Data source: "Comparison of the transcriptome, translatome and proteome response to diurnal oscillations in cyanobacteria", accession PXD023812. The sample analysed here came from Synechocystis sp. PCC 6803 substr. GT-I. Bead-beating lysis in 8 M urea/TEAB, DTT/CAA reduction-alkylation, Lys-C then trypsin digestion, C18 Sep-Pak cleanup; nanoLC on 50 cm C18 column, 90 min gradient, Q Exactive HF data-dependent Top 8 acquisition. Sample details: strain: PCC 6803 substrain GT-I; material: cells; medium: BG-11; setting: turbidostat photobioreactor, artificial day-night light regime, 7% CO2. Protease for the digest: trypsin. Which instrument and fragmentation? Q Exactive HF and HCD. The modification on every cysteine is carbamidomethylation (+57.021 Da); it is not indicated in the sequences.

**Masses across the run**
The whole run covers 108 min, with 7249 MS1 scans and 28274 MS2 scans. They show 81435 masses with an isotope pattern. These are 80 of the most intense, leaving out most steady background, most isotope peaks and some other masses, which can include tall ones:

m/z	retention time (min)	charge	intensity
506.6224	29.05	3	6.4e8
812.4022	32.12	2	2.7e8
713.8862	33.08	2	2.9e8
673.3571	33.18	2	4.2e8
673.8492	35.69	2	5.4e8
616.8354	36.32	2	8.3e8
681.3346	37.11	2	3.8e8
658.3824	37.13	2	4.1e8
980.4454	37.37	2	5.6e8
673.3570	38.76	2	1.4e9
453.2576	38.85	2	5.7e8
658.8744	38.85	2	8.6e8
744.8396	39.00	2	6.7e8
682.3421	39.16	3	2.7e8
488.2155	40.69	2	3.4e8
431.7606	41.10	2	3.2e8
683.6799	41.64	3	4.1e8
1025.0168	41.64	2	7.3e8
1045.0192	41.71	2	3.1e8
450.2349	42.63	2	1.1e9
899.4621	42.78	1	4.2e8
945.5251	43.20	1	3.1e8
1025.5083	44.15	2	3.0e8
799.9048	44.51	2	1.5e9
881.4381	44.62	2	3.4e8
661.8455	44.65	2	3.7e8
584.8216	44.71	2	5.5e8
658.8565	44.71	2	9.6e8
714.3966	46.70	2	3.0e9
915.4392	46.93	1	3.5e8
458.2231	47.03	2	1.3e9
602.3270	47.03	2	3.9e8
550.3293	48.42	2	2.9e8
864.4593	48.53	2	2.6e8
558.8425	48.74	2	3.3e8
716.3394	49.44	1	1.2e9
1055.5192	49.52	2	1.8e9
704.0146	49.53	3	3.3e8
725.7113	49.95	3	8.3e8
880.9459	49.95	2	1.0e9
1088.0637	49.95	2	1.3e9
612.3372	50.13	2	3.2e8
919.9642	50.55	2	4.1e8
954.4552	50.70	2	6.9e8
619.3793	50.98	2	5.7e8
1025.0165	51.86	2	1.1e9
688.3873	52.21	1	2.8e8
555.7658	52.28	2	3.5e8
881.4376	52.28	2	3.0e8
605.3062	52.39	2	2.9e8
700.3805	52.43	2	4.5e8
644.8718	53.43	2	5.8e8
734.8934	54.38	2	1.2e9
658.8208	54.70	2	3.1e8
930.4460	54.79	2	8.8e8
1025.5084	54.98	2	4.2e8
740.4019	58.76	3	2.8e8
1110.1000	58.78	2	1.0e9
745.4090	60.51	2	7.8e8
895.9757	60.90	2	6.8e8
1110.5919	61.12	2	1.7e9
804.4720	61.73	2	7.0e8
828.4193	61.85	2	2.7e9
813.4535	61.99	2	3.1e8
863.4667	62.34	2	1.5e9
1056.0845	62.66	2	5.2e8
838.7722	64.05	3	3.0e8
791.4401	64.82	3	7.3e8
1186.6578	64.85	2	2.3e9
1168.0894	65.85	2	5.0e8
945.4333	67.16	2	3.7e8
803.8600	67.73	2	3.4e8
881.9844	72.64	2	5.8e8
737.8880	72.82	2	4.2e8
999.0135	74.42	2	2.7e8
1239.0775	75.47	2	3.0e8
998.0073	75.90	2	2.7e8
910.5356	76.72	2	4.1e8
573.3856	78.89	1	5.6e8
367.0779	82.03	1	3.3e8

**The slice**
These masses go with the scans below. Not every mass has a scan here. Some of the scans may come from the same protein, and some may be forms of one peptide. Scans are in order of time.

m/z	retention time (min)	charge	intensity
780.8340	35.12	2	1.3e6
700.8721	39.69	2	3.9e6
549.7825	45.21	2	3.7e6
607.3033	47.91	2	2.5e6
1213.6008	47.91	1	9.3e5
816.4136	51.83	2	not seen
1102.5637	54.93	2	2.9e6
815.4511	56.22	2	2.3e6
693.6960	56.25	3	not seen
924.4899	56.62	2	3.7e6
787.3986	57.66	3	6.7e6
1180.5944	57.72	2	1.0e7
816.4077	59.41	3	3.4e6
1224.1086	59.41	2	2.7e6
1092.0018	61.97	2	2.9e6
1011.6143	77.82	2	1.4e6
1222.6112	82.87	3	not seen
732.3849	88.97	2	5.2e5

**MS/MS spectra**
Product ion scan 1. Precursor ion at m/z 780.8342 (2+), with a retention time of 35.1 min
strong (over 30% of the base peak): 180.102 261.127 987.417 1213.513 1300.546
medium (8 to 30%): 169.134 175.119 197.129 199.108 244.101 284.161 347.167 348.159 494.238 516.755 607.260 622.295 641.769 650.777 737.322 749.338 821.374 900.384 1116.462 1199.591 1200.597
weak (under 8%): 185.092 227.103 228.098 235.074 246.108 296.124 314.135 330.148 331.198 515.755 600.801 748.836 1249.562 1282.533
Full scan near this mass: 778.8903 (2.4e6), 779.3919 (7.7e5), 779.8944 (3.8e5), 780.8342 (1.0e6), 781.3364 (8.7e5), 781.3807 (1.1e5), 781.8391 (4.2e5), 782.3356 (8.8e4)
Assignment: LM[+15.9949]SPESYDQFGDR
Confidence: 99%
Next best: none
From: Sll1380 protein (sll1380, P74162)
Assignments: 175.12 -> y1, 185.09 -> int. SP, 197.13 -> b2-CH4SO, 199.11 -> int. PE-CO, 227.10 -> int. PE, 235.07 -> int. M[+15.9949]S, 261.13 -> b2, 284.16 -> b3-CH4SO, 296.12 -> int. SPE-H2O, 314.14 -> int. SPE, 330.15 -> b3-H2O, 347.17 -> y3, 348.16 -> b3, 494.24 -> y4, 607.26 -> y10^2, 622.30 -> y5, 641.77 -> y11-H2O^2, 650.78 -> y11^2, 737.32 -> y6, 748.84 -> p-CH4SO^2, 749.34 -> p-CH4SO^2 M+1, 900.38 -> y7, 987.42 -> y8, 1116.46 -> y9, 1213.51 -> y10, 1282.53 -> y11-H2O, 1300.55 -> y11

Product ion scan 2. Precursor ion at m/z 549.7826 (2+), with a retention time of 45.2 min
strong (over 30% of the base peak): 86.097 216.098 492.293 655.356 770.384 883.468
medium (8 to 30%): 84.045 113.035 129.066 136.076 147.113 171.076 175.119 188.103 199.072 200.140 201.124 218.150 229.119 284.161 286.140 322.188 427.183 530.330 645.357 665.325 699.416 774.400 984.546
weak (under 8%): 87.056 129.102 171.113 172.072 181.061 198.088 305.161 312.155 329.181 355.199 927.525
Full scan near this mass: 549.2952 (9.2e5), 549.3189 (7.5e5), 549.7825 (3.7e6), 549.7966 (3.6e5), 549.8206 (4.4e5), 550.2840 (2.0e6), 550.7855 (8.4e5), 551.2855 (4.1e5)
Assignment: TNLDYGIFR
Confidence: 99%
Next best: none
From: Aspartate aminotransferase (aspC, Q55679)
Assignments: 86.10 -> Imm-L/I, 87.06 -> Imm-N, 136.08 -> Imm-Y, 171.11 -> int. GI, 175.12 -> y1, 188.10 -> a2, 198.09 -> b2-H2O, 199.07 -> b2-NH3, 201.12 -> int. LD-CO, 216.10 -> b2, 229.12 -> int. LD, 305.16 -> y2-NH3, 312.16 -> b3-NH3, 322.19 -> y2, 329.18 -> b3, 427.18 -> b4-NH3, 492.29 -> y4, 655.36 -> y5, 770.38 -> y6, 883.47 -> y7

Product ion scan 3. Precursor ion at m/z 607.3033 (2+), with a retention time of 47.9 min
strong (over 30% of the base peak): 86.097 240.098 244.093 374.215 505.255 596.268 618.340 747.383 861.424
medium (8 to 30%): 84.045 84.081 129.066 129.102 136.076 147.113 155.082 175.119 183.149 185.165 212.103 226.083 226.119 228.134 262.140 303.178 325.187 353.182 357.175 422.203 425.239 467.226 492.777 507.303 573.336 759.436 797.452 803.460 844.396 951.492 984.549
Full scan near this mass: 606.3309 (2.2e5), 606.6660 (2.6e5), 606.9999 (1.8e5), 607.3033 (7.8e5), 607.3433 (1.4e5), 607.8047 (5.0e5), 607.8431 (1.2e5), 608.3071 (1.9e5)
Assignment: [-17.0265]-QQLNEIMAQR
Confidence: 99%
Next best: none
From: Probable ATP-dependent Clp protease proteolytic subunit 3 (clpP3, P74467)
Assignments: 84.05 -> a1, 86.10 -> Imm-L/I, 175.12 -> y1, 212.10 -> a2, 226.08 -> int. NE-H2O, 228.13 -> int. LN, 240.10 -> b2, 244.09 -> int. NE, 303.18 -> y2, 325.19 -> a3, 353.18 -> b3, 357.18 -> int. LNE, 374.22 -> y3, 467.23 -> b4, 505.26 -> y4, 596.27 -> b5, 618.34 -> y5, 747.38 -> y6, 844.40 -> y7-NH3, 861.42 -> y7

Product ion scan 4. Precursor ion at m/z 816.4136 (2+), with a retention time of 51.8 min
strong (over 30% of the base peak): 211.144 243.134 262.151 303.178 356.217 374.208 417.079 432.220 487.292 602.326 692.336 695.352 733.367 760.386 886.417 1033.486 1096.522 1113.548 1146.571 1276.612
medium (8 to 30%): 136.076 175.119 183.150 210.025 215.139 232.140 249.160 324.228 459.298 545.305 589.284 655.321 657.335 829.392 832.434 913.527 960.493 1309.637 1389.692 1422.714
Assignment: LELYH[+15.9949]QVMGLEAGR
Confidence: 99%
Next best: none
From: Ssr1528 protein (ssr1528, P74769)
Assignments: 136.08 -> Imm-Y, 175.12 -> y1, 215.14 -> a2, 232.14 -> y2, 243.13 -> b2, 303.18 -> y3, 356.22 -> b3, 432.22 -> y4, 545.31 -> y5, 602.33 -> y6, 692.34 -> b12-NH3^2, 695.35 -> y12^2, 733.37 -> y7, 832.43 -> y8, 960.49 -> y9, 1096.52 -> y10-NH3, 1113.55 -> y10, 1276.61 -> y11, 1389.69 -> y12

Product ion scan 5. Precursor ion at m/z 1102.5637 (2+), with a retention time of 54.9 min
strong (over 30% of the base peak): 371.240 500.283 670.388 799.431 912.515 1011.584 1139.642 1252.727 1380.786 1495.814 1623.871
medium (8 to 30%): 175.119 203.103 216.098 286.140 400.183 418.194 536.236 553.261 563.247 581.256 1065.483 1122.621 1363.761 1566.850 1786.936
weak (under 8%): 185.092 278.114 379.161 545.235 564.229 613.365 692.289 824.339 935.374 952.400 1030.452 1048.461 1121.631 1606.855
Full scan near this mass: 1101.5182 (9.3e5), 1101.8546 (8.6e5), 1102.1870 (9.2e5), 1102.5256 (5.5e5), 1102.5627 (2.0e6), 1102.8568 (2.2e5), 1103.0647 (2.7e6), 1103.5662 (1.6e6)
Assignment: TTTNYGADQIQVLEGLEPVR
Confidence: 99%
Next best: none
From: DNA gyrase subunit B (gyrB, P77966)
Assignments: 175.12 -> y1, 185.09 -> b2-H2O, 203.10 -> b2, 216.10 -> int. TN, 278.11 -> int. NY, 286.14 -> b3-H2O, 371.24 -> y3, 379.16 -> int. TNY, 400.18 -> b4-H2O, 418.19 -> b4, 500.28 -> y4, 553.26 -> a5, 563.25 -> b5-H2O, 564.23 -> b5-NH3, 581.26 -> b5, 613.37 -> y5, 670.39 -> y6, 692.29 -> b7-NH3, 799.43 -> y7, 824.34 -> b8, 912.52 -> y8, 935.37 -> b9-NH3, 952.40 -> b9, 1011.58 -> y9, 1048.46 -> b10-NH3, 1065.48 -> b10, 1121.63 -> y10-H2O, 1122.62 -> y10-NH3, 1139.64 -> y10, 1252.73 -> y11, 1363.76 -> y12-NH3, 1380.79 -> y12, 1495.81 -> y13, 1566.85 -> y14, 1606.86 -> y15-NH3, 1623.87 -> y15, 1786.94 -> y16

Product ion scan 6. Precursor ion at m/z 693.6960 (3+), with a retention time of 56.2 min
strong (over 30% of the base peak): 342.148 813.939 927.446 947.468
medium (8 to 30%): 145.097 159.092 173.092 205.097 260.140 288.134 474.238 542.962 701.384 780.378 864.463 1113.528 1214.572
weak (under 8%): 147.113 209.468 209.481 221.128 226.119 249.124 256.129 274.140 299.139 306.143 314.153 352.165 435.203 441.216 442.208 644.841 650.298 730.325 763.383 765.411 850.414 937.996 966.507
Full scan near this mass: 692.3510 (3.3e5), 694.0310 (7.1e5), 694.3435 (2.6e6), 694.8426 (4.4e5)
Assignment: FGFTPQLEAFLATGNRPGR
Confidence: 90%
Next best: none
From: Sll1380 protein (sll1380, P74162)
Assignments: 205.10 -> b2, 288.13 -> int. GFT-H2O, 306.14 -> int. GFT, 352.17 -> b3, 435.20 -> b4-H2O, 474.24 -> int. FTPQ, 644.84 -> y12^2, 701.38 -> y13^2, 765.41 -> y14^2, 813.94 -> y15^2, 864.46 -> y16^2, 938.00 -> y17^2, 966.51 -> y18^2

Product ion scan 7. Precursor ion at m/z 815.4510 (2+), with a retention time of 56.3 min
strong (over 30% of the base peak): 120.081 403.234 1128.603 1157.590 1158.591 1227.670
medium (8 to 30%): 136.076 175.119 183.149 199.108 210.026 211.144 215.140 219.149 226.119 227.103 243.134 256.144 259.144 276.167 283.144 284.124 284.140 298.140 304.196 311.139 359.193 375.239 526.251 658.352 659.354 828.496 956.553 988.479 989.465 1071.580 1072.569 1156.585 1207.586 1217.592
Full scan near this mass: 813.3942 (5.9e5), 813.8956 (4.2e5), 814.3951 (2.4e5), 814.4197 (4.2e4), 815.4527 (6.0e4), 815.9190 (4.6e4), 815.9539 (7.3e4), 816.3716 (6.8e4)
Assignment: VGFVVGN[+0.9840]QEIIQGLR
Confidence: 90%
Next best: none
From: Aspartate aminotransferase (aspC, Q55679)
Assignments: 120.08 -> Imm-F, 175.12 -> y1, 375.24 -> a4, 403.23 -> b4, 828.50 -> y7, 956.55 -> y8, 1071.58 -> y9, 1128.60 -> y10, 1227.67 -> y11

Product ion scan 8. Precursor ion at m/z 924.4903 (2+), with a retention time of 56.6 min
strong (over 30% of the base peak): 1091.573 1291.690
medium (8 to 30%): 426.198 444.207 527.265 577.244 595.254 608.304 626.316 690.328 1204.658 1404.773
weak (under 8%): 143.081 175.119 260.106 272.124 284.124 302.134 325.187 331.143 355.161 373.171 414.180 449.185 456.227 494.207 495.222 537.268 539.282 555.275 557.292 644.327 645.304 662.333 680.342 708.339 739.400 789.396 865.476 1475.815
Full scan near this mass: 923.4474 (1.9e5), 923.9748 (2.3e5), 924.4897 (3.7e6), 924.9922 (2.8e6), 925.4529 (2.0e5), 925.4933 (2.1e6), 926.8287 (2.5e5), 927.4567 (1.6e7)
Assignment: AAETALSLPESYIEVVR
Confidence: 99%
Next best: none
From: Aspartate aminotransferase (aspC, Q55679)
Assignments: 143.08 -> b2, 175.12 -> y1, 272.12 -> b3, 284.12 -> int. AET-H2O, 302.13 -> int. AET, 355.16 -> b4-H2O, 373.17 -> b4, 426.20 -> b5-H2O, 444.21 -> b5, 539.28 -> b6-H2O, 557.29 -> b6, 626.32 -> b7-H2O, 644.33 -> b7, 739.40 -> b8-H2O, 865.48 -> y7, 1091.57 -> y9, 1204.66 -> y10, 1291.69 -> y11, 1404.77 -> y12, 1475.82 -> y13

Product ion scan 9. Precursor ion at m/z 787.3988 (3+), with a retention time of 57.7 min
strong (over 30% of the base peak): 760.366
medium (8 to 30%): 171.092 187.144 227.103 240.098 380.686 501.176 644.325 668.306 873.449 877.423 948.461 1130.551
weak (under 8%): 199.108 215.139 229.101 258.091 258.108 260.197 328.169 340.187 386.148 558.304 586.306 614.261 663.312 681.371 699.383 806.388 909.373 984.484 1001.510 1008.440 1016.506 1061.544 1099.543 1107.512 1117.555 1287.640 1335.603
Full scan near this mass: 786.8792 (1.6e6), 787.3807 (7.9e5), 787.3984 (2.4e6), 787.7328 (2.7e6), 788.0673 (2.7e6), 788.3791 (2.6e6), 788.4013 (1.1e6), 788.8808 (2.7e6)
Assignment: TLQGWLTTDTIEQIPCQDLK
Confidence: 99%
Next best: none
From: Sll1380 protein (sll1380, P74162)
Assignments: 187.14 -> a2, 215.14 -> b2, 240.10 -> int. EQ-H2O, 258.09 -> int. PC, 258.11 -> int. EQ, 260.20 -> y2, 380.69 -> y6^2, 386.15 -> int. PCQ, 501.18 -> int. PCQD, 614.26 -> int. PCQDL, 663.31 -> y5, 681.37 -> b6-H2O, 699.38 -> b6, 760.37 -> y6, 873.45 -> y7, 984.48 -> y8-NH3, 1001.51 -> y8, 1016.51 -> b9, 1099.54 -> b10-H2O, 1117.56 -> b10, 1130.55 -> y9

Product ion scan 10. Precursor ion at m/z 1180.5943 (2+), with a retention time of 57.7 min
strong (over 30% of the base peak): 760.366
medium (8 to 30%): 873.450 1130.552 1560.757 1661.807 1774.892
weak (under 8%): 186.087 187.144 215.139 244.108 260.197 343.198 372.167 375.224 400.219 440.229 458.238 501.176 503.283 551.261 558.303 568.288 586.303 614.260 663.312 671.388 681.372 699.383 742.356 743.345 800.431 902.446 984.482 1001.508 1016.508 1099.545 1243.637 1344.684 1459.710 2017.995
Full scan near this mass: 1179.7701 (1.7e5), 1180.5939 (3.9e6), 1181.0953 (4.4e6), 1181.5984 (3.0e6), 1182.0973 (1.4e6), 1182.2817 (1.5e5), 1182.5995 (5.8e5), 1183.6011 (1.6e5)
Same neutral mass as scan 9, in a different charge state and at about the same time. The peaks in common include that scan's b6, b9, y2, y5, y6, y7, y8 and y9.
Assignment: TLQGWLTTDTIEQIPCQDLK
Confidence: 99%
Next best: none
From: Sll1380 protein (sll1380, P74162)
Assignments: 186.09 -> int. QG, 187.14 -> a2, 215.14 -> b2, 244.11 -> int. GW, 260.20 -> y2, 343.20 -> b3, 372.17 -> int. QGW, 375.22 -> y3, 400.22 -> b4, 458.24 -> int. GWLT, 501.18 -> int. PCQD, 503.28 -> y4, 558.30 -> a5, 568.29 -> b5-H2O, 586.30 -> b5, 614.26 -> int. PCQDL, 663.31 -> y5, 671.39 -> a6, 681.37 -> b6-H2O, 699.38 -> b6, 742.36 -> y6-H2O, 743.35 -> y6-NH3, 760.37 -> y6, 800.43 -> b7, 873.45 -> y7, 984.48 -> y8-NH3, 1001.51 -> y8, 1016.51 -> b9, 1099.55 -> b10-H2O, 1130.55 -> y9, 1243.64 -> y10, 1344.68 -> y11, 1459.71 -> y12, 1560.76 -> y13, 1661.81 -> y14, 1774.89 -> y15, 2018.00 -> y17

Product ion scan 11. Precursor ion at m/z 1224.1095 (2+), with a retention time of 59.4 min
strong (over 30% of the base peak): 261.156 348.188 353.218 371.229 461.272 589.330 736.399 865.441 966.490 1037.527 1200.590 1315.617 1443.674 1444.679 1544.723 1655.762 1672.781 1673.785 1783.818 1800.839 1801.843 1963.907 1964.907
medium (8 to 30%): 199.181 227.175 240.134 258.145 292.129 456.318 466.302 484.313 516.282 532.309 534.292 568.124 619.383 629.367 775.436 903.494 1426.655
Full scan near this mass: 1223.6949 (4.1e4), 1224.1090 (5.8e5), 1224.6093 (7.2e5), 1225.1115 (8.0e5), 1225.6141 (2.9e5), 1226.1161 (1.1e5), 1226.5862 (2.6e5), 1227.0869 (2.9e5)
Assignment: LLGSLYQQTQDYATEFGALSGGK
Confidence: 99%
Next best: none
From: Slr7012 protein (slr7012, Q6ZEI6)
Assignments: 199.18 -> a2, 227.18 -> b2, 240.13 -> int. LGS-H2O, 258.15 -> int. LGS, 261.16 -> y3, 292.13 -> int. YQ, 348.19 -> y4, 353.22 -> b4-H2O, 371.23 -> b4, 456.32 -> a5, 461.27 -> y5, 466.30 -> b5-H2O, 484.31 -> b5, 532.31 -> y6, 589.33 -> y7, 629.37 -> b6-H2O, 736.40 -> y8, 775.44 -> b7, 865.44 -> y9, 903.49 -> b8, 966.49 -> y10, 1037.53 -> y11, 1200.59 -> y12, 1315.62 -> y13, 1426.66 -> y14-NH3, 1443.67 -> y14, 1444.68 -> y14 M+1, 1544.72 -> y15, 1655.76 -> y16-NH3, 1672.78 -> y16, 1673.79 -> y16 M+1, 1783.82 -> y17-NH3, 1800.84 -> y17, 1801.84 -> y17 M+1, 1963.91 -> y18, 1964.91 -> y18 M+1

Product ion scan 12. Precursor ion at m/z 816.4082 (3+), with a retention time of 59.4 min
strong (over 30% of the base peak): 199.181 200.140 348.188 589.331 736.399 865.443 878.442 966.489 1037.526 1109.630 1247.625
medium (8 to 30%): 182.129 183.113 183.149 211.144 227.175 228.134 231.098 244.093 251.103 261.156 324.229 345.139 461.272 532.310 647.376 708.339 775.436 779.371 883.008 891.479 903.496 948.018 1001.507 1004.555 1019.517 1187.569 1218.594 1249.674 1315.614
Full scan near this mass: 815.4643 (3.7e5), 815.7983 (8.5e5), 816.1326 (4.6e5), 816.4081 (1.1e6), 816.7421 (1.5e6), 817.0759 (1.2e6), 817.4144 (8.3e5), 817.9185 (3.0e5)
Same neutral mass as scan 11, in a different charge state and at about the same time. Shared peaks include that scan's y5, y6, y7, y8, y9, y10, y11 and y13.
Assignment: LLGSLYQQTQDYATEFGALSGGK
Confidence: 99%
Next best: none
From: Slr7012 protein (slr7012, Q6ZEI6)
Assignments: 199.18 -> a2, 227.18 -> b2, 231.10 -> int. TE, 244.09 -> int. QD, 261.16 -> y3, 345.14 -> int. TQD, 348.19 -> y4, 461.27 -> y5, 532.31 -> y6, 589.33 -> y7, 647.38 -> b6, 736.40 -> y8, 775.44 -> b7, 865.44 -> y9, 903.50 -> b8, 966.49 -> y10, 1019.52 -> y11-H2O, 1037.53 -> y11, 1247.63 -> b11, 1315.61 -> y13

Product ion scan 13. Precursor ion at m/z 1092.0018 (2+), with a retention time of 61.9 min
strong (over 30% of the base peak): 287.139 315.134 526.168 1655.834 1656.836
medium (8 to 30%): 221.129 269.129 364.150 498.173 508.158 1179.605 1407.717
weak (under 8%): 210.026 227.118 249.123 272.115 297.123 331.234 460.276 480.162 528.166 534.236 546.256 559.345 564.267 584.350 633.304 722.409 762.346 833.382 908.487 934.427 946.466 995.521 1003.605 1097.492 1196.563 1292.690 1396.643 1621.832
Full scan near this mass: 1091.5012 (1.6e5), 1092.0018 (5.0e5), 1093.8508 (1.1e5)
Assignment: unknown

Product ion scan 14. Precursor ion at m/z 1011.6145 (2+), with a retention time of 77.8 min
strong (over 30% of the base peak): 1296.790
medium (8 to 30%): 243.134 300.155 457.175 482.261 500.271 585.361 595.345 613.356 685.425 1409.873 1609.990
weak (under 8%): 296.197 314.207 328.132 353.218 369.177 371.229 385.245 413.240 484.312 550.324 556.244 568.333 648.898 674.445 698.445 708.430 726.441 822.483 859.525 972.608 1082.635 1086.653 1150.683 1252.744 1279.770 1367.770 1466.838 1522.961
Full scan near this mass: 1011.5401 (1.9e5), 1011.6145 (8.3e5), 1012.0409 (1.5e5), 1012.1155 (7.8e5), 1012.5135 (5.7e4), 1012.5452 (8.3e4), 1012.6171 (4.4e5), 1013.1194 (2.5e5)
Assignment: LEGISLLPLNLGQTLSLLK
Confidence: 99%
Next best: none
From: Slr0740 protein (slr0740, P72684)
Assignments: 243.13 -> b2, 296.20 -> int. ISL-H2O, 300.16 -> b3, 314.21 -> int. ISL, 371.23 -> int. GISL, 385.25 -> a4, 413.24 -> b4, 482.26 -> b5-H2O, 500.27 -> b5, 585.36 -> a6, 595.35 -> b6-H2O, 613.36 -> b6, 648.90 -> y12^2, 674.45 -> y6, 698.45 -> a7, 708.43 -> b7-H2O, 726.44 -> b7, 859.53 -> y8, 972.61 -> y9, 1086.65 -> y10, 1279.77 -> y12-NH3, 1296.79 -> y12, 1409.87 -> y13, 1522.96 -> y14, 1609.99 -> y15

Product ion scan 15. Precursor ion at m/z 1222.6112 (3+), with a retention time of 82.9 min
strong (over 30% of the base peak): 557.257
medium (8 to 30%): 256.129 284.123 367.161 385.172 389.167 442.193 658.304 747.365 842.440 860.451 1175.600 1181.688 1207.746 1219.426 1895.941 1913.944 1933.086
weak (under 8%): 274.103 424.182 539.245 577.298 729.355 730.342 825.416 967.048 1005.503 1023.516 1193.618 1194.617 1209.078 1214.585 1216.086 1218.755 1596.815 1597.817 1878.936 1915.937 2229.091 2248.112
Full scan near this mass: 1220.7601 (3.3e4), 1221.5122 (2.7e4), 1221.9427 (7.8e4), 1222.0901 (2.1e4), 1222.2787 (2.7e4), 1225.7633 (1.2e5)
Assignment: GYTNPITIYGLPFATLGTLLDHTSLEDTTPASEGP as its M+3 isotope
Confidence: 60%
Next best: none
From: Adenylate cyclase (cyaA, P73823), if the peptide is right
Assignments: 256.13 -> int. PAS, 274.10 -> int. SEG, 284.12 -> y3-H2O, 385.17 -> int. PASE, 389.17 -> y4, 442.19 -> y5-H2O, 539.25 -> y6-H2O, 557.26 -> y6, 658.30 -> y7, 729.36 -> b7-H2O, 730.34 -> b7-NH3, 747.37 -> b7, 842.44 -> b8-H2O, 860.45 -> b8, 1005.50 -> b9-H2O, 1023.52 -> b9, 1175.60 -> b11-H2O, 1193.62 -> b11, 1194.62 -> b11 M+1

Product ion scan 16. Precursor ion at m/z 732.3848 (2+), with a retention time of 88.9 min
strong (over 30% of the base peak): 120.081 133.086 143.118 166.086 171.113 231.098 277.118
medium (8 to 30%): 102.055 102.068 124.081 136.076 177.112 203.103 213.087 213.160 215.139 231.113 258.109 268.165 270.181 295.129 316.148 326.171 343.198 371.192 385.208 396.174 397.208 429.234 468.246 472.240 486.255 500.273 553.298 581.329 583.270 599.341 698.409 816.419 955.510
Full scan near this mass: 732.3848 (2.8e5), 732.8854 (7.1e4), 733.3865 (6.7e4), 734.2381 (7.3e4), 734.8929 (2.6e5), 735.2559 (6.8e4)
Assignment: GIVDTLVGEALTEF
Confidence: 99%
Next best: none
From: DNA gyrase subunit B (gyrB, P77966)
Assignments: 102.06 -> Imm-E, 120.08 -> Imm-F, 143.12 -> a2, 166.09 -> y1, 171.11 -> b2, 203.10 -> int. TE-CO, 213.09 -> int. TE-H2O, 213.16 -> int. IV, 215.14 -> int. TL, 231.10 -> int. TE, 258.11 -> int. GEA, 270.18 -> b3, 277.12 -> y2-H2O, 295.13 -> y2, 316.15 -> int. VDT, 371.19 -> int. GEAL, 385.21 -> b4, 396.17 -> y3, 429.23 -> int. IVDT, 468.25 -> b5-H2O, 486.26 -> b5, 581.33 -> b6-H2O, 599.34 -> b6, 698.41 -> b7, 955.51 -> b10

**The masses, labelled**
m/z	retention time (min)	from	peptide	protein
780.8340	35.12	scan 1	LM[+15.9949]SPESYDQFGDR	Sll1380 protein (P74162)
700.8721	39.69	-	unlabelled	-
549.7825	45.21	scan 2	TNLDYGIFR	aspC
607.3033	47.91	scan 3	[-17.0265]-QQLNEIMAQR	clpP3
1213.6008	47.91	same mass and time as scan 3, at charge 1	[-17.0265]-QQLNEIMAQR	clpP3
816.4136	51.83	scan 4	LELYH[+15.9949]QVMGLEAGR	Ssr1528 protein (P74769)
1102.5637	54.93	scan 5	TTTNYGADQIQVLEGLEPVR	gyrB
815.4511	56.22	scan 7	VGFVVGN[+0.9840]QEIIQGLR	aspC
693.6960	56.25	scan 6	FGFTPQLEAFLATGNRPGR	Sll1380 protein (P74162)
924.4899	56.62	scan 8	AAETALSLPESYIEVVR	aspC
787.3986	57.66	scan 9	TLQGWLTTDTIEQIPCQDLK	Sll1380 protein (P74162)
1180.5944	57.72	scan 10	TLQGWLTTDTIEQIPCQDLK	Sll1380 protein (P74162)
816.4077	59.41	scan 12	LLGSLYQQTQDYATEFGALSGGK	Slr7012 protein (Q6ZEI6)
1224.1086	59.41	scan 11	LLGSLYQQTQDYATEFGALSGGK	Slr7012 protein (Q6ZEI6)
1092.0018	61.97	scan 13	unlabelled	-
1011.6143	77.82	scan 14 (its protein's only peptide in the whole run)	LEGISLLPLNLGQTLSLLK	Slr0740 protein (P72684) (rests on one peptide)
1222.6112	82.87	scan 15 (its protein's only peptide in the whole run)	GYTNPITIYGLPFATLGTLLDHTSLEDTTPASEGP as its M+3 isotope (uncertain)	cyaA, if the peptide is right (rests on one peptide)
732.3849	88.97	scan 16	GIVDTLVGEALTEF	gyrB

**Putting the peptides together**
- Scans 1, 6, 9 and 10: 3 peptides of Sll1380 protein (sll1380, P74162). These scans cover residues 80-99 and 113-144 of its 214 residues.
- Scans 2, 7 and 8: 3 peptides of Aspartate aminotransferase (aspC, Q55679). These scans cover residues 252-266, 270-278 and 283-299 of its 394 residues.
- Scans 5 and 16: 2 peptides of DNA gyrase subunit B (gyrB, P77966). These scans cover residues 4-23 and 353-366 of its 1078 residues.